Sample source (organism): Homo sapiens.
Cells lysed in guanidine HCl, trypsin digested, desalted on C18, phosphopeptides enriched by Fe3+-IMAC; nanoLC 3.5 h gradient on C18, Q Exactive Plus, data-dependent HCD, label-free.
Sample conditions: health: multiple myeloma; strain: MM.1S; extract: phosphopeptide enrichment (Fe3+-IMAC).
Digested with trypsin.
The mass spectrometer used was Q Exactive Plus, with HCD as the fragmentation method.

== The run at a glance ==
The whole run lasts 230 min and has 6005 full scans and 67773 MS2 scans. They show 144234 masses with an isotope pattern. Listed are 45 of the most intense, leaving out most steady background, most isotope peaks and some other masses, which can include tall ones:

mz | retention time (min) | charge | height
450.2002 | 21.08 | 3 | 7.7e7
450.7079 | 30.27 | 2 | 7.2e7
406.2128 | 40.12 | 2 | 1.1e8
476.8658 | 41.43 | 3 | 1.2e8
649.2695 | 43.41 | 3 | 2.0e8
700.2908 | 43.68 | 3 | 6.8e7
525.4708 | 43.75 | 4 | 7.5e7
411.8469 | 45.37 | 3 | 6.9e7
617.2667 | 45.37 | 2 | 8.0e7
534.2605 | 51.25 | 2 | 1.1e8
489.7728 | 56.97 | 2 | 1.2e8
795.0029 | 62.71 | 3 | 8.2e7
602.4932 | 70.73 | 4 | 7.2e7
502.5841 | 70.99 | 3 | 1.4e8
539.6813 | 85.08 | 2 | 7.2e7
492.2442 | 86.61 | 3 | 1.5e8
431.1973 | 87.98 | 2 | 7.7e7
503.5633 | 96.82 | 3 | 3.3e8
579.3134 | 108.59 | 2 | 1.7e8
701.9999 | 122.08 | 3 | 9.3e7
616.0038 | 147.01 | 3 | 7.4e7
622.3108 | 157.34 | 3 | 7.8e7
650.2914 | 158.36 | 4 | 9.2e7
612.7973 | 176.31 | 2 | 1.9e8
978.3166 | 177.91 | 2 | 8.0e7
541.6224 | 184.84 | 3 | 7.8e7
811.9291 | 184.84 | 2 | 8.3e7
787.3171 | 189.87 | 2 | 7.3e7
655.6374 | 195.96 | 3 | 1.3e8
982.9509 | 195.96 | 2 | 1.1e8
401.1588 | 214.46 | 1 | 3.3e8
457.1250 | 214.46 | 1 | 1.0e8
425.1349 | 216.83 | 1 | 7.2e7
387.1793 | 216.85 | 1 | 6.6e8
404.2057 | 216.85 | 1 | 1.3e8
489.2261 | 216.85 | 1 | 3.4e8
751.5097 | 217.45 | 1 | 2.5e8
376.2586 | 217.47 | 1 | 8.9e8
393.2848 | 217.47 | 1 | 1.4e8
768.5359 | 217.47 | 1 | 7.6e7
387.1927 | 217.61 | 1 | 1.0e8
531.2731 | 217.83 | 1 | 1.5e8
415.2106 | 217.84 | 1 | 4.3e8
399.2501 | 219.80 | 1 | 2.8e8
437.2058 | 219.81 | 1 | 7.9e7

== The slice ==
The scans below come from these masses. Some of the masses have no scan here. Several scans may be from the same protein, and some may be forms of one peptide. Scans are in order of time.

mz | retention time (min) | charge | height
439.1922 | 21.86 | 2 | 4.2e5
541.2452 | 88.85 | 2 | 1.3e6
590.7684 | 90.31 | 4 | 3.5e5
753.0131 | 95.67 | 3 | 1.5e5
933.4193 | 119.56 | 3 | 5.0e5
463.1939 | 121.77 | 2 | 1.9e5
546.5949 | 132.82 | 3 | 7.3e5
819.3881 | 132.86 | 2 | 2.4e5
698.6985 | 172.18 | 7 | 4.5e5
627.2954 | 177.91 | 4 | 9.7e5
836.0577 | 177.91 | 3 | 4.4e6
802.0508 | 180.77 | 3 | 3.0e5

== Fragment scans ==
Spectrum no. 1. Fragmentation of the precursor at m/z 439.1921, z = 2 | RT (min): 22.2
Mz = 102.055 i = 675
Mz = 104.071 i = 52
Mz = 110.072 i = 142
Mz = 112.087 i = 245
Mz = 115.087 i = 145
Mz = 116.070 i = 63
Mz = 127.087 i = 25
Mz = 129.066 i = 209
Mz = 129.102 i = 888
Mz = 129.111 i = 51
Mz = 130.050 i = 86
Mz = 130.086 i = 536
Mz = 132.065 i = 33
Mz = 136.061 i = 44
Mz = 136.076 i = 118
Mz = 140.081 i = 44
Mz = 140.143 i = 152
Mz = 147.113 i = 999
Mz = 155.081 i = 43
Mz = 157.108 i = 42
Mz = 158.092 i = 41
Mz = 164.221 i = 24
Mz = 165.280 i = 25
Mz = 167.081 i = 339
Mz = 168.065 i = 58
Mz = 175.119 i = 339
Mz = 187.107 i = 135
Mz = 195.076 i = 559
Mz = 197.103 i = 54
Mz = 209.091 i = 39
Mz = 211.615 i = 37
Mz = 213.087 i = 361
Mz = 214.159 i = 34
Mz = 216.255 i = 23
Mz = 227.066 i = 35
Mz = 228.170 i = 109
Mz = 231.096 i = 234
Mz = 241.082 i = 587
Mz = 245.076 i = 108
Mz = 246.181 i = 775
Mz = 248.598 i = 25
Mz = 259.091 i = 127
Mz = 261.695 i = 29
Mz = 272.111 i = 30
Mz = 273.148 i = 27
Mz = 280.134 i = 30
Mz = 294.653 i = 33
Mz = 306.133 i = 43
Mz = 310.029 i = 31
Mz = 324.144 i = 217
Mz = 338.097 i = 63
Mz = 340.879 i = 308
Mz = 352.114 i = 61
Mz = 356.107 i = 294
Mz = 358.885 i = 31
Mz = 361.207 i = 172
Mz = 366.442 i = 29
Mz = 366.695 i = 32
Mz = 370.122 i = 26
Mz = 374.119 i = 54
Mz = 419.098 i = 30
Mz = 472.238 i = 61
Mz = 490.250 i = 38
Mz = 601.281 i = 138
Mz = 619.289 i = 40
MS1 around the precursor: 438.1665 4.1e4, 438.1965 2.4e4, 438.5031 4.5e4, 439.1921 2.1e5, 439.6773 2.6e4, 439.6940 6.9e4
First choice: no peptide assigned

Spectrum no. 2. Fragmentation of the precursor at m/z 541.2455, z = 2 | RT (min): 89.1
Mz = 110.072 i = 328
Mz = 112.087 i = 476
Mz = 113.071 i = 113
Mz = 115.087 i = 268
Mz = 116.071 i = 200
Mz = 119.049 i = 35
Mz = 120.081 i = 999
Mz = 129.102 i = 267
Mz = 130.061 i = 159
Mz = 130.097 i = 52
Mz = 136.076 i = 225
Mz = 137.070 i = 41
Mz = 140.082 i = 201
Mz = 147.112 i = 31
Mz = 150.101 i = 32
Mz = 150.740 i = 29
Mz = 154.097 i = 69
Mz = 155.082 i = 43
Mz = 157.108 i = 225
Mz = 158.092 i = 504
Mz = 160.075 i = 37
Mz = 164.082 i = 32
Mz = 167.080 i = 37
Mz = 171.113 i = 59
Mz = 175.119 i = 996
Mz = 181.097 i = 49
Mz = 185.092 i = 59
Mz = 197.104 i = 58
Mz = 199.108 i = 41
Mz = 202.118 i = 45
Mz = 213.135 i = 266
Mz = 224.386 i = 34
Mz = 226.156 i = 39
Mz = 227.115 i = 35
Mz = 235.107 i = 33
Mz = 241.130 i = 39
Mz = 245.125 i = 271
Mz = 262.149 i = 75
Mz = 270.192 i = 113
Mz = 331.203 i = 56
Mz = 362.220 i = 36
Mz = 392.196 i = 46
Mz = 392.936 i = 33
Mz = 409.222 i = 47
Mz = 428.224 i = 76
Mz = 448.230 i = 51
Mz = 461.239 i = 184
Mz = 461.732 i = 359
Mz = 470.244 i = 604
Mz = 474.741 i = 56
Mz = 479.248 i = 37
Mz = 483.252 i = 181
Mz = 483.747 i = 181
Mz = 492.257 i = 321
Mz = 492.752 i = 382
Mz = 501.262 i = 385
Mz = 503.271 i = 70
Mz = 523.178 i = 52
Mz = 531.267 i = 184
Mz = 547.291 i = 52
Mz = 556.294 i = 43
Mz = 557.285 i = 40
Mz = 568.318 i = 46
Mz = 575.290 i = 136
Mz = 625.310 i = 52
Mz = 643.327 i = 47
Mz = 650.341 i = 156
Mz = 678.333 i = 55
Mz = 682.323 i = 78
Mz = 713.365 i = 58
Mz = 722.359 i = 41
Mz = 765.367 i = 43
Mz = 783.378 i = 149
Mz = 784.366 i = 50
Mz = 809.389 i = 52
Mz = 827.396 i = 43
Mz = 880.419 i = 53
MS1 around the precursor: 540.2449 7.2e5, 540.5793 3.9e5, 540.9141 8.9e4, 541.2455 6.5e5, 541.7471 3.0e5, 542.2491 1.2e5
First choice: RTTS[+79.9663]FFSR
P(correct): 50%
Other possibilities: RTT[+79.9663]SFFSR, 45%; RT[+79.9663]TSFFSR, 5%
Localization is not certain.
Source protein: FERM domain-containing protein 8 (FRMD8, Q9BZ67)
Peak identities for the leading candidate: 120.081 = immonium F, 175.119 = y1+, 158.092 = y1-NH3+, 112.087 = immonium R-NH3, 492.257 = precursor-H3PO4++, 245.125 = y2-NH3+, 157.108 = y1-H2O+, 575.290 = b5-H3PO4+, 428.224 = b4-H3PO4+, 262.149 = y2+, 331.203 = a3+, 625.310 = y5-H3PO4+, 809.389 = b7-H3PO4+, 409.222 = y3+, 392.196 = y3-NH3+, 827.396 = y7-H3PO4+, 556.294 = y4+, 722.359 = b6-H3PO4+, 241.130 = b2-NH3+

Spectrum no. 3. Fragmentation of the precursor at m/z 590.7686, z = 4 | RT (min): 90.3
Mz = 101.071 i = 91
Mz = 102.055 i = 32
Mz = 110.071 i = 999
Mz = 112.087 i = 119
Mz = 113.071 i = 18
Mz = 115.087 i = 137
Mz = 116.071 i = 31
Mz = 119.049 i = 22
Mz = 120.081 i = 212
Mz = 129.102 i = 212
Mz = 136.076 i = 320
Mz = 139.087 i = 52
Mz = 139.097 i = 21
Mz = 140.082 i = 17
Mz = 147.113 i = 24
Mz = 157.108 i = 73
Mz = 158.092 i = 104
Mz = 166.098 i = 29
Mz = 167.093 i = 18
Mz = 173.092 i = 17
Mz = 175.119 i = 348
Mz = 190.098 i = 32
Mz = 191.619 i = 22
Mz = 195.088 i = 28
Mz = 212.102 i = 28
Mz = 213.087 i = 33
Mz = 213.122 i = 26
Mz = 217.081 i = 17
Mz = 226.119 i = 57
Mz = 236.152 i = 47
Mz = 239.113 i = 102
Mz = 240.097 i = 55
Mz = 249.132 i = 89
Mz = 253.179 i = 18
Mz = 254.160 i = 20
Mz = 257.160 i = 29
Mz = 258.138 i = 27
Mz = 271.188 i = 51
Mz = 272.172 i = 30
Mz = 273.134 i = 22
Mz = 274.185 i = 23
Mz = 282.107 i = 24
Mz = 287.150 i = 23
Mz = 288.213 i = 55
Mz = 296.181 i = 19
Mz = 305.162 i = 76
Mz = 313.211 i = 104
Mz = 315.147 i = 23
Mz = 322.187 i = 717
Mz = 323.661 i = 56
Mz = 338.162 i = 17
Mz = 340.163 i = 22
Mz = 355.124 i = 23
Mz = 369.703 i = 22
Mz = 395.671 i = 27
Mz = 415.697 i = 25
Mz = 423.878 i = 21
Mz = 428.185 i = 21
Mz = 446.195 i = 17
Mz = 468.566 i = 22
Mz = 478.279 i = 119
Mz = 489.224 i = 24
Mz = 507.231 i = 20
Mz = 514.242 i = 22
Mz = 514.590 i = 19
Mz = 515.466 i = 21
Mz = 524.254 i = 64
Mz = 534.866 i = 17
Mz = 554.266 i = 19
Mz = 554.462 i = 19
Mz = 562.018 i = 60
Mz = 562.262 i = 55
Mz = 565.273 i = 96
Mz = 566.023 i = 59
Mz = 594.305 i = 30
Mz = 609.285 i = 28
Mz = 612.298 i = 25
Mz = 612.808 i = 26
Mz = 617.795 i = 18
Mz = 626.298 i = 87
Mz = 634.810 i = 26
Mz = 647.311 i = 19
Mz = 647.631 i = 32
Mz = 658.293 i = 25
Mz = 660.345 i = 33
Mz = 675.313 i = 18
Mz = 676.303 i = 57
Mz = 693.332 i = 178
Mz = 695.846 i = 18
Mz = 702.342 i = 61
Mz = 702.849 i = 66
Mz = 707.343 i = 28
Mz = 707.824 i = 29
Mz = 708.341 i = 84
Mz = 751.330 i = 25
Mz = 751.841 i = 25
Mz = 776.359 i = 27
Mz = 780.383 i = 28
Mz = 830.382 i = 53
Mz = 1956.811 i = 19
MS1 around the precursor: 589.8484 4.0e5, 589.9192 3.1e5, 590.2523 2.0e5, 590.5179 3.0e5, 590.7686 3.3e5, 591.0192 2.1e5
First choice: RRS[+79.9663]DEFRPQNYHQQDFR selected as M+1
P(correct): 95%
Source protein: Chromodomain-helicase-DNA-binding protein 2 (CHD2, O14647)
Peak identities: 110.071 = immonium H, 322.187 = y2+, 175.119 = y1+, 136.076 = immonium Y, 120.081 = immonium F, 693.332 = y5+, 112.087 = immonium R-NH3, 158.092 = y1-NH3+, 313.211 = b2+, 565.273 = y4+, 101.071 = immonium Q, 249.132 = b4-H3PO4++, 626.298 = b5-H3PO4+, 305.162 = y2-NH3+, 157.108 = b2++, 566.023 = precursor-H3PO4++++, 226.119 = internal PQ, 676.303 = y5-NH3+, 830.382 = y6+, 102.055 = immonium E, 634.810 = b10-H3PO4++, 658.293 = y10-NH3++, 415.697 = y6++, 340.163 = internal PQN, 191.619 = b3-H3PO4++, 254.160 = internal RP, 296.181 = b2-NH3+, 338.162 = y5-H2O++

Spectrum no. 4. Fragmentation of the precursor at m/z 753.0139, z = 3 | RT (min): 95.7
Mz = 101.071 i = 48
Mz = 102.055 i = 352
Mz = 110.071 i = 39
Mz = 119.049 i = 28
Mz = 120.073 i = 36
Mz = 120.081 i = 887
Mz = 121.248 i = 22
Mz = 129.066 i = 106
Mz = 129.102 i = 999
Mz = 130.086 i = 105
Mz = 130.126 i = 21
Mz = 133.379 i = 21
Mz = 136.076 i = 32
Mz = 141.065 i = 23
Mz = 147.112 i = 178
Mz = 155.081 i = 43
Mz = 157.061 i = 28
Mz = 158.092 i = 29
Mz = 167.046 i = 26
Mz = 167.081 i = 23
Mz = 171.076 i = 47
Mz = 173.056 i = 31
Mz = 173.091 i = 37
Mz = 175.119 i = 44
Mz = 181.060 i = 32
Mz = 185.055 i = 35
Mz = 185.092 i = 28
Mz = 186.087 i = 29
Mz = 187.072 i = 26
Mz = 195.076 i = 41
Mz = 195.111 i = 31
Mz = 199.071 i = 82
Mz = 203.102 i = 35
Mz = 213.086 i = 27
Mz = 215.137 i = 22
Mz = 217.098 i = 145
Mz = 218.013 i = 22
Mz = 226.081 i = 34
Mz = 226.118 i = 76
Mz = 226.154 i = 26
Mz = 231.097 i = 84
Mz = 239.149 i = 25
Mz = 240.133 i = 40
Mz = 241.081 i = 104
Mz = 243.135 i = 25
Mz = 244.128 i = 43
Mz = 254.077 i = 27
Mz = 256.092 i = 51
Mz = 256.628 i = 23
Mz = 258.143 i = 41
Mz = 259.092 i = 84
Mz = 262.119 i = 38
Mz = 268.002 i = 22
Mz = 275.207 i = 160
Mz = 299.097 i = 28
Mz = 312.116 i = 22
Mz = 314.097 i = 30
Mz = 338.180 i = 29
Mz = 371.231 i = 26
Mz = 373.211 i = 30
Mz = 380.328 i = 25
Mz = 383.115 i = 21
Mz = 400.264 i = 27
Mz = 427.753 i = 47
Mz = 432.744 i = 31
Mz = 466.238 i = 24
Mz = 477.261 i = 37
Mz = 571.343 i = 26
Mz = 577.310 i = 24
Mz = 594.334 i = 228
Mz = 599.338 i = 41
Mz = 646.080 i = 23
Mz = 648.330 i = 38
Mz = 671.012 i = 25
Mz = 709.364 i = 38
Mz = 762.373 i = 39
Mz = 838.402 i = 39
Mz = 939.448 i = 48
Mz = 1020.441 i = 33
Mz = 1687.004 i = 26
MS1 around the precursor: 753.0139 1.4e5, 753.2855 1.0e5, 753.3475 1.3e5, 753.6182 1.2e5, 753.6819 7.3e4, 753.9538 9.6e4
First choice: KLEEVLS[+79.9663]TEGAEENGNSDKK
P(correct): 50%
Other possibilities: KLEEVLST[+79.9663]EGAEENGNSDKK, 35%
Localization is not certain.
Source protein: Protein phosphatase 1G (PPM1G, O15355)
Peak identities for the leading candidate: 129.102 = y1-H2O+, 102.055 = immonium E, 147.112 = y1+, 275.207 = y2+, 130.086 = y1-NH3+, 599.338 = b5+, 762.373 = y7+, 648.330 = y6+, 477.261 = y4+, 373.211 = y3-NH3+, 571.343 = a5+, 371.231 = b3+

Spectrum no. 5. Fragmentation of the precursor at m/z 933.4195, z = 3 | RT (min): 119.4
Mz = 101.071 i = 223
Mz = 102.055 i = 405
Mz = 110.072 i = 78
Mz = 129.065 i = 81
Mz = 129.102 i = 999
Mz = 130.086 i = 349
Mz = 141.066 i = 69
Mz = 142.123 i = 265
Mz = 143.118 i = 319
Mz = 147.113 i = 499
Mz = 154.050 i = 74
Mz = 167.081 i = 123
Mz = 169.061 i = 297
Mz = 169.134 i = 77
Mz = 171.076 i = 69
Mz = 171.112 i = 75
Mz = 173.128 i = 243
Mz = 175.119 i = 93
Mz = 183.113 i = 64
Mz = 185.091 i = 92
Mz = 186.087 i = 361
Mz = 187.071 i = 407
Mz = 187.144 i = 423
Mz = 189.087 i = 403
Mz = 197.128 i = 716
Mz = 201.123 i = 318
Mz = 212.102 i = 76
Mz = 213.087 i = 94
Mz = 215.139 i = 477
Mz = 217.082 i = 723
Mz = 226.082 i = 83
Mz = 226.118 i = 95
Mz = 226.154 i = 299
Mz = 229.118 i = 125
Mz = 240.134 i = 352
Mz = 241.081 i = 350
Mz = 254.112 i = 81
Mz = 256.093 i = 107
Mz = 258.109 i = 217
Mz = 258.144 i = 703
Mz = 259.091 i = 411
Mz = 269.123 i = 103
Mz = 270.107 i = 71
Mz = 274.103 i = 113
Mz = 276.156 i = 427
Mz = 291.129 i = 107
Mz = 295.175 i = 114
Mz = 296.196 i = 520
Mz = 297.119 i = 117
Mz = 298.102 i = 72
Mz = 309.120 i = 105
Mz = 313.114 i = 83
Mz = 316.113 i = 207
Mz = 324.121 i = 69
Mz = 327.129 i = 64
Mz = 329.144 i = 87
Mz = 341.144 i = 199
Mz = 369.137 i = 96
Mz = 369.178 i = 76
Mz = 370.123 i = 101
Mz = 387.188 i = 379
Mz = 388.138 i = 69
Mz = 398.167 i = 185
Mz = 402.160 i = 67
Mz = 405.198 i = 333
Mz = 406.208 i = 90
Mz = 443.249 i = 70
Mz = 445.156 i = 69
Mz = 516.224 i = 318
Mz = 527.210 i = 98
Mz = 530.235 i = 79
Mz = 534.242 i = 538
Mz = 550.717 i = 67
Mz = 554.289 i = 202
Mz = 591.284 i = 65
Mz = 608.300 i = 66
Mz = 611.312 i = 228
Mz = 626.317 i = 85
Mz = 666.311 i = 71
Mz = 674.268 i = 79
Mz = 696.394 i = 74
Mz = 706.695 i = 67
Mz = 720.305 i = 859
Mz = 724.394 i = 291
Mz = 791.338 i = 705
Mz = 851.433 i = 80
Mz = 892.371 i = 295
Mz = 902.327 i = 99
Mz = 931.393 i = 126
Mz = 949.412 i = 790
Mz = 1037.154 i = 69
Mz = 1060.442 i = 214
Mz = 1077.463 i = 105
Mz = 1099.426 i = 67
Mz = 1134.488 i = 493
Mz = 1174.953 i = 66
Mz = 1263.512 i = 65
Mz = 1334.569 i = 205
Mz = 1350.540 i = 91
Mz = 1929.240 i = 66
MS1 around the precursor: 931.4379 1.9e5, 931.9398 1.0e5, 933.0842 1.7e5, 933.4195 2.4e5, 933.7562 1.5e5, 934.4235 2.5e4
First choice: LTVENS[+79.9663]PKQEAGISEGQGTAGEEEEK selected as M+1
P(correct): 95%
Other possibilities: LTVENSPKQEAGIS[+79.9663]EGQGTAGEEEEK selected as M+1, 5%
Localization is not certain.
Source protein: Density-regulated protein (DENR, O43583)
Peak identities for the leading candidate: 129.102 = y1-H2O+, 720.305 = y6+, 949.412 = y9+, 217.082 = internal SE, 197.128 = b2-H2O+, 791.338 = y7+, 258.144 = y2-H2O+, 534.242 = y4+, 296.196 = b3-H2O+, 147.113 = y1+, 1134.488 = y11+, 215.139 = b2+, 276.156 = y2+, 187.144 = a2+, 259.091 = internal EE, 187.071 = internal EG, 102.055 = immonium E, 189.087 = internal SE-CO, 387.188 = y3-H2O+, 186.087 = internal GQ, 241.081 = internal EE-H2O, 130.086 = y1-NH3+, 405.198 = y3+, 143.118 = internal GI-CO, 516.224 = y4-H2O+, 201.123 = internal TV, 226.154 = internal PK, 169.061 = internal EG-H2O, 173.128 = internal TV-CO, 611.312 = internal PKQEAG, 101.071 = immonium Q, 258.109 = internal QE, 1060.442 = y10-NH3+, 316.113 = internal GEE, 554.289 = internal PKQEA, 931.393 = y9-H2O+, 229.118 = internal VE, 274.103 = internal SEG, 256.093 = internal SEG-H2O, 1077.463 = y10+, 370.123 = internal EEE-H2O, 1350.540 = y13+, 329.144 = internal QEA, 626.317 = b6-H3PO4+, 129.065 = internal AG, 530.235 = y10-H2O++, 171.112 = internal GI, 298.102 = internal GEE-H2O, 443.249 = b4+, 388.138 = internal EEE, 445.156 = internal GEEE, 402.160 = internal SEGQ, 1263.512 = y12+, 183.113 = internal TV-H2O

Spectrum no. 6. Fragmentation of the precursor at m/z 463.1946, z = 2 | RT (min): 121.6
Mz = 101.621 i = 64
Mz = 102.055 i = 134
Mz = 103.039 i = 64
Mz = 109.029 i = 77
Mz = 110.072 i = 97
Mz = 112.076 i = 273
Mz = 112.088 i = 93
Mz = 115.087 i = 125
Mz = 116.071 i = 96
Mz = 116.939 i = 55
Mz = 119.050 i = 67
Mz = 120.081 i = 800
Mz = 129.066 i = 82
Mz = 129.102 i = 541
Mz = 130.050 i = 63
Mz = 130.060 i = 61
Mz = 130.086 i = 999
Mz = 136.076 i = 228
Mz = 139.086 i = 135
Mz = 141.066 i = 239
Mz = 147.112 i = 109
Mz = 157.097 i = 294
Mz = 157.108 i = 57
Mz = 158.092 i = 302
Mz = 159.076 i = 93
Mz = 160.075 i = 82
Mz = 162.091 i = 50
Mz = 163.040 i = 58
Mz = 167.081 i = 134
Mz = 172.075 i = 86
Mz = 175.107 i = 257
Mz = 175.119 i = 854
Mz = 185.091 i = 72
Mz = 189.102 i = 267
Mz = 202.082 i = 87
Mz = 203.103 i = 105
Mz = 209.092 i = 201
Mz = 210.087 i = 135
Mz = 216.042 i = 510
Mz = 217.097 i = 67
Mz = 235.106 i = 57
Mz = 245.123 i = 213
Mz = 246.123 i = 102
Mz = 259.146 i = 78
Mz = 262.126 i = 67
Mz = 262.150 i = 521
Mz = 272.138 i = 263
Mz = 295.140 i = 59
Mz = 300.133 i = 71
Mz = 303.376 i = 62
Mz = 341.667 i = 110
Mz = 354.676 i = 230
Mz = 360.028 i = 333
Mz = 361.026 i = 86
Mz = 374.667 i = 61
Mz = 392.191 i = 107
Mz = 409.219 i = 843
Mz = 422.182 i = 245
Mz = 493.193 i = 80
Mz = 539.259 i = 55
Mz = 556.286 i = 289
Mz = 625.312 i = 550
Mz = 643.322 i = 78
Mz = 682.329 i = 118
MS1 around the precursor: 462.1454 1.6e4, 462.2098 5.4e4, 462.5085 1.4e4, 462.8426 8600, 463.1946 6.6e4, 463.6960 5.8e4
First choice: TTS[+79.9663]FFSR
P(correct): 70%
Other possibilities: TT[+79.9663]SFFSR, 20%; T[+79.9663]TSFFSR, 5%
Localization is not certain.
Source protein: FERM domain-containing protein 8 (FRMD8, Q9BZ67)
Peak identities for the leading candidate: 175.119 = y1+, 409.219 = y3+, 120.081 = immonium F, 625.312 = y5-H3PO4+, 262.150 = y2+, 158.092 = y1-NH3+, 556.286 = y4+, 175.107 = a2+, 245.123 = y2-NH3+, 392.191 = y3-NH3+, 203.103 = b2+, 112.088 = immonium R-NH3, 185.091 = b2-H2O+, 157.108 = y1-H2O+, 539.259 = y4-NH3+

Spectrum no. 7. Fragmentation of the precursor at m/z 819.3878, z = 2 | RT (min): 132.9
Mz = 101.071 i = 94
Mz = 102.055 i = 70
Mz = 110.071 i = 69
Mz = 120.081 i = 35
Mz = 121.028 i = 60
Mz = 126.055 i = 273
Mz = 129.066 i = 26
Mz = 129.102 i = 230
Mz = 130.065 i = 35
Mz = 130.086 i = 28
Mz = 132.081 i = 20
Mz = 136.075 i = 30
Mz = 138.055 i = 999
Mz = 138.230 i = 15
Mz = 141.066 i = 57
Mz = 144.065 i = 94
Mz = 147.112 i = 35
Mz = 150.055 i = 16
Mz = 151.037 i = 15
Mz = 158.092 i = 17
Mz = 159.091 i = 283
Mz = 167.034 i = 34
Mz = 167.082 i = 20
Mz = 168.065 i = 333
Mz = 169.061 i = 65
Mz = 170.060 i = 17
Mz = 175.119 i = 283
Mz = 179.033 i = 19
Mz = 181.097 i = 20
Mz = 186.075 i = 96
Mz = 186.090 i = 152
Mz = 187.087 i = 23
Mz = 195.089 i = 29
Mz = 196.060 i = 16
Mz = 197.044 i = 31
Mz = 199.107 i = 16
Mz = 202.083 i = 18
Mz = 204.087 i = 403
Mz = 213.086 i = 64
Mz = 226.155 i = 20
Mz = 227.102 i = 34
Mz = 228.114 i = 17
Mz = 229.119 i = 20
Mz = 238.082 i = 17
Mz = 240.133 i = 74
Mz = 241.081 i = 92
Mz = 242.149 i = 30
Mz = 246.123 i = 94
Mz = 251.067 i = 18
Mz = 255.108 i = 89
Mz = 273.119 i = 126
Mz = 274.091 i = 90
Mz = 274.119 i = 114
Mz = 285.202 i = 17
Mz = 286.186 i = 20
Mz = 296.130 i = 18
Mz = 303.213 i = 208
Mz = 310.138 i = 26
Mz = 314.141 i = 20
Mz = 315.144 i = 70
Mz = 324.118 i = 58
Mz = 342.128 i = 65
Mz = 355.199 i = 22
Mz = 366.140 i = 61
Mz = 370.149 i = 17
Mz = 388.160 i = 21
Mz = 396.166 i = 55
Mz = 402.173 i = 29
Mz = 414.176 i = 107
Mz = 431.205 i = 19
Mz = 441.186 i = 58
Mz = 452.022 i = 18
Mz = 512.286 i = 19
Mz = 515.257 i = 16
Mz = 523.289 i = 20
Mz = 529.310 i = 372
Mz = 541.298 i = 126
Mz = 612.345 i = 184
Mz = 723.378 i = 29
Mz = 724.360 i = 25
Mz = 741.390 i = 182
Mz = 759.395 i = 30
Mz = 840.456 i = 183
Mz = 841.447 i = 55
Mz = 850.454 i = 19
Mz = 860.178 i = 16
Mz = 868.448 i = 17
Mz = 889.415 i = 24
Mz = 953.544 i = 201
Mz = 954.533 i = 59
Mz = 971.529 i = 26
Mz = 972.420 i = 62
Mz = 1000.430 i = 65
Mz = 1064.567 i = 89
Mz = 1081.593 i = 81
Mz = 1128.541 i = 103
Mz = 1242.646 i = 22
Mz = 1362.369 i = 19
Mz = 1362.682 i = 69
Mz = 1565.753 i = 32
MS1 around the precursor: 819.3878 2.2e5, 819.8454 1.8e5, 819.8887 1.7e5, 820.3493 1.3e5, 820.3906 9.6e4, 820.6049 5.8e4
First choice: ANSWQLVET[+79.9663]PEKR
P(correct): 99%
Source protein: Disks large-associated protein 4 (DLGAP4, Q9Y2H0)
Peak identities: 529.310 = y4+, 159.091 = immonium W, 175.119 = y1+, 303.213 = y2+, 953.544 = y8-H3PO4+, 612.345 = y5-H3PO4+, 840.456 = y7-H3PO4+, 741.390 = y6-H3PO4+, 186.090 = b2+, 273.119 = b3+, 541.298 = y9-H3PO4++, 101.071 = immonium Q, 255.108 = b3-H2O+, 1081.593 = y9-H3PO4+, 102.055 = immonium E, 169.061 = b2-NH3+, 441.186 = b4-H2O+, 355.199 = internal PEK, 388.160 = internal NSW, 286.186 = y2-NH3+, 512.286 = y4-NH3+, 285.202 = y2-H2O+, 158.092 = a2+, 370.149 = internal NSW-H2O

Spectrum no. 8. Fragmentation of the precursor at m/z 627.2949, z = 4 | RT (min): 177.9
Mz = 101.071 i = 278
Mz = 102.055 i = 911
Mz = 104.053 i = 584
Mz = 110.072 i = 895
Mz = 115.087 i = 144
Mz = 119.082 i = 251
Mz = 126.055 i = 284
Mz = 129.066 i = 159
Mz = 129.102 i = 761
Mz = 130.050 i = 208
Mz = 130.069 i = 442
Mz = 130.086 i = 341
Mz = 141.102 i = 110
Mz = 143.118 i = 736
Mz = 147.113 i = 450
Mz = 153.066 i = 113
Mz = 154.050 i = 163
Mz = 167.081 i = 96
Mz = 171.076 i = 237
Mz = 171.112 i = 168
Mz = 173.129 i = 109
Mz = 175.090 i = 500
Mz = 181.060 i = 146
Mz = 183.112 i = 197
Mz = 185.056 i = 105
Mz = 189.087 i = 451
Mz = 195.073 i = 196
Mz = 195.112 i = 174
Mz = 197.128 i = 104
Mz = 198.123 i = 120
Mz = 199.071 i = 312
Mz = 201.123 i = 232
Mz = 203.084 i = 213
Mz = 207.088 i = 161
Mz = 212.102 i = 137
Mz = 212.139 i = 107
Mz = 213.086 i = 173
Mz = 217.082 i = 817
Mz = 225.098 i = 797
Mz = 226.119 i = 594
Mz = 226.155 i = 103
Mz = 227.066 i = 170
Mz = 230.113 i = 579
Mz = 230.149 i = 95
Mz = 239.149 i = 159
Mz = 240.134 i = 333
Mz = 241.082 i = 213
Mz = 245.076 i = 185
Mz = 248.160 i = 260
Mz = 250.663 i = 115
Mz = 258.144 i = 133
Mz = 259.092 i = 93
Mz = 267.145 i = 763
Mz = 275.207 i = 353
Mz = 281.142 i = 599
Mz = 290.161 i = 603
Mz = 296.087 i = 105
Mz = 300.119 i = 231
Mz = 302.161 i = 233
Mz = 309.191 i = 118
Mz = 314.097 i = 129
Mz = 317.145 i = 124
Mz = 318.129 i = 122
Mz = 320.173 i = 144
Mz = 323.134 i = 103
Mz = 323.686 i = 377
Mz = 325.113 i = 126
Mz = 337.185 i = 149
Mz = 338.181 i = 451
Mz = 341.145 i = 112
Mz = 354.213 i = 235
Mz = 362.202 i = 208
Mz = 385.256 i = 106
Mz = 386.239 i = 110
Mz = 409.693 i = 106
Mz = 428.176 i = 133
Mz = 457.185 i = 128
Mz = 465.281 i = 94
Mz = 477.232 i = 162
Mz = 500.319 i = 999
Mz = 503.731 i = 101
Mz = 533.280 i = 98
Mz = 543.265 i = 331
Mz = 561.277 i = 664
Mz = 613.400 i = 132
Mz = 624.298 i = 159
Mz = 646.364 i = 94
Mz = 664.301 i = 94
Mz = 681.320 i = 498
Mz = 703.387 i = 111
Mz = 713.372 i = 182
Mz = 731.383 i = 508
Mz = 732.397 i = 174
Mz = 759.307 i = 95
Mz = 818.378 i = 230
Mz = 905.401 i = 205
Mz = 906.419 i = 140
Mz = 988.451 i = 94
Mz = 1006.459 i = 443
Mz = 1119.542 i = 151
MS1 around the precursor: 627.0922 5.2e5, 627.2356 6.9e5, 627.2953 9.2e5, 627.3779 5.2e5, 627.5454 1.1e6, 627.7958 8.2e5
First choice: HSLPS[+79.9663]GLGLSETQITSHGFDNTK
P(correct): 98%
Source protein: Arfaptin-1 (ARFIP1, P53367)
Peak identities: 102.055 = immonium E, 110.072 = immonium H, 225.098 = b2+, 129.102 = y1-H2O+, 561.277 = b6-H3PO4+, 281.142 = b6-H3PO4++, 230.113 = y4-H2O++, 731.383 = b8-H3PO4+, 681.320 = y6+, 338.181 = b3+, 147.113 = y1+, 1006.459 = y9+, 130.086 = y1-NH3+, 240.134 = internal GLS-H2O, 101.071 = immonium Q, 248.160 = y2+, 300.119 = internal SET-H2O, 818.378 = y7+, 362.202 = y3+, 905.401 = y8+, 477.232 = y4+, 207.088 = b2-H2O+, 624.298 = y5+, 1119.542 = y10+, 320.173 = b3-H2O+, 258.144 = internal GLS, 457.185 = internal HGFD, 318.129 = internal SET, 409.693 = y7++, 503.731 = y9++, 230.149 = y2-H2O+, 988.451 = y9-H2O+

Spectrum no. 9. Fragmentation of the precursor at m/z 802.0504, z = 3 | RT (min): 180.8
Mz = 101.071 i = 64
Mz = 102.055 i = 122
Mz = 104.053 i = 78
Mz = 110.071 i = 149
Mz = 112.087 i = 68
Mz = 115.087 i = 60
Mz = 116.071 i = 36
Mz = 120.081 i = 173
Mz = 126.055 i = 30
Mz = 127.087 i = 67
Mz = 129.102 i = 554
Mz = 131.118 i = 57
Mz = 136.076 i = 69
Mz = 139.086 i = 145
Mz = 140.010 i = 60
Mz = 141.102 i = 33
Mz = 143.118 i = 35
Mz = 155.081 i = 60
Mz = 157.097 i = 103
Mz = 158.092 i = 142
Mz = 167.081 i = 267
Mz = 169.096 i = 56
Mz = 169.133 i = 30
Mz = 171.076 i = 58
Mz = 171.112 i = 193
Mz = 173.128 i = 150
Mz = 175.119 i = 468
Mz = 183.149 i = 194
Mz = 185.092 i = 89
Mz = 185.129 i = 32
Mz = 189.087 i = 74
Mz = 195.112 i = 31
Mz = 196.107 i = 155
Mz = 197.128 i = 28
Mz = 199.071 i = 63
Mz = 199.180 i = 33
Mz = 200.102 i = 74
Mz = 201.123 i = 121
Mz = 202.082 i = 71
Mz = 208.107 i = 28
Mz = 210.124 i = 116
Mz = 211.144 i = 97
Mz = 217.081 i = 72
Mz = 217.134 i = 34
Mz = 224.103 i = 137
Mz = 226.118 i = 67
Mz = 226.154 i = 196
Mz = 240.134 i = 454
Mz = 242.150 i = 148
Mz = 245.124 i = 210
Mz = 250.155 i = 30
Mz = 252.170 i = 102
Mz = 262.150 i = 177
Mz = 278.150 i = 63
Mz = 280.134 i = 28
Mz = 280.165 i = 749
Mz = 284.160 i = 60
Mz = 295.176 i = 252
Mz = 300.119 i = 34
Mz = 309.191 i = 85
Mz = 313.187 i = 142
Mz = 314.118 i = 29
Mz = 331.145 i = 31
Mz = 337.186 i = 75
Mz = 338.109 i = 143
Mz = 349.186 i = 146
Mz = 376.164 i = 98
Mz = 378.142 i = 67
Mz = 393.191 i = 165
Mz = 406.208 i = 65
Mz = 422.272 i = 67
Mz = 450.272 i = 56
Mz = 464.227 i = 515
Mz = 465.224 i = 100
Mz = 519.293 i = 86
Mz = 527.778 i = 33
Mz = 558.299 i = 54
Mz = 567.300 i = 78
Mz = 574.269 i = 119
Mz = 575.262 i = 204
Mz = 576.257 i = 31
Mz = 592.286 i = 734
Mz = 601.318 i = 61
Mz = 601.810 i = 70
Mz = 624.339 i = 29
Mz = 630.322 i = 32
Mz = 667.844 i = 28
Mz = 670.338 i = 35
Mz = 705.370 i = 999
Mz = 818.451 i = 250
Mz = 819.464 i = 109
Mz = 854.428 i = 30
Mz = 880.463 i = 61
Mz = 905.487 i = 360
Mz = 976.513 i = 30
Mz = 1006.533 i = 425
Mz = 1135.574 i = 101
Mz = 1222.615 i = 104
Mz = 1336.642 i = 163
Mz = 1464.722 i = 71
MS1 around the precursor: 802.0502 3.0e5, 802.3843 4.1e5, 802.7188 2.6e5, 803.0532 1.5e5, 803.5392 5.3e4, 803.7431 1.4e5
First choice: IGS[+79.9663]PLS[+79.9663]PKKNSETSILQAMSR
P(correct): 99%
Source protein: La-related protein 1B (LARP1B, Q659C4)
Peak identities: 705.370 = y6+, 592.286 = y5+, 464.227 = y4+, 175.119 = y1+, 240.134 = b3-H3PO4+, 1006.533 = y9+, 905.487 = y8+, 818.451 = y7+, 245.124 = y2-NH3+, 575.262 = y5-NH3+, 226.154 = internal PK, 183.149 = internal PL-CO, 171.112 = b2+, 262.150 = y2+, 393.191 = y3+, 1336.642 = y12+, 173.128 = internal SI-CO, 242.150 = internal LQ, 338.109 = b3+, 158.092 = y1-NH3+, 313.187 = internal LQA, 224.103 = y4-NH3++, 102.055 = immonium E, 201.123 = internal SI, 574.269 = y5-H2O+, 1222.615 = y11+, 1135.574 = y10+, 376.164 = y3-NH3+, 211.144 = internal PL, 104.053 = immonium M, 337.186 = b4-H3PO4+, 189.087 = internal TS, 200.102 = internal QA, 217.081 = internal SE, 202.082 = internal NS, 112.087 = immonium R-NH3, 378.142 = internal S[+79.9663]PL, 101.071 = immonium Q, 199.071 = internal SE-H2O, 171.076 = internal TS-H2O, 450.272 = b5-H3PO4+, 143.118 = a2+, 331.145 = internal QAM

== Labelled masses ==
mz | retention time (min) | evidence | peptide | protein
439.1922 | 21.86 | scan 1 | not assigned | -
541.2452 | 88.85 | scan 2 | RTTS[+79.9663]FFSR (site uncertain) | FRMD8
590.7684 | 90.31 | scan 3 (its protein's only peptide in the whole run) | RRS[+79.9663]DEFRPQNYHQQDFR selected as M+1 | CHD2 (rests on one peptide)
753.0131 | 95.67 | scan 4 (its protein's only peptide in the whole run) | KLEEVLS[+79.9663]TEGAEENGNSDKK (site uncertain) | PPM1G (rests on one peptide)
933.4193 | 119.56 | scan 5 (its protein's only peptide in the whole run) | LTVENS[+79.9663]PKQEAGISEGQGTAGEEEEK selected as M+1 (site uncertain) | DENR (rests on one peptide)
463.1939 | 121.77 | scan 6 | TTS[+79.9663]FFSR (site uncertain) | FRMD8
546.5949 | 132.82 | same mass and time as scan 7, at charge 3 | ANSWQLVET[+79.9663]PEKR | DLGAP4
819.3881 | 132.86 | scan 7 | ANSWQLVET[+79.9663]PEKR | DLGAP4
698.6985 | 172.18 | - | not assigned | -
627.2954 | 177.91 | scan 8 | HSLPS[+79.9663]GLGLSETQITSHGFDNTK | ARFIP1
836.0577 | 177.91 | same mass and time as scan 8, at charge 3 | HSLPS[+79.9663]GLGLSETQITSHGFDNTK | ARFIP1
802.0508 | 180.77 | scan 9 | IGS[+79.9663]PLS[+79.9663]PKKNSETSILQAMSR | LARP1B

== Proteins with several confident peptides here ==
- Scans 2 and 6: 2 peptides of FERM domain-containing protein 8 (FRMD8, Q9BZ67). These scans cover residues 436-443 of its 464 residues.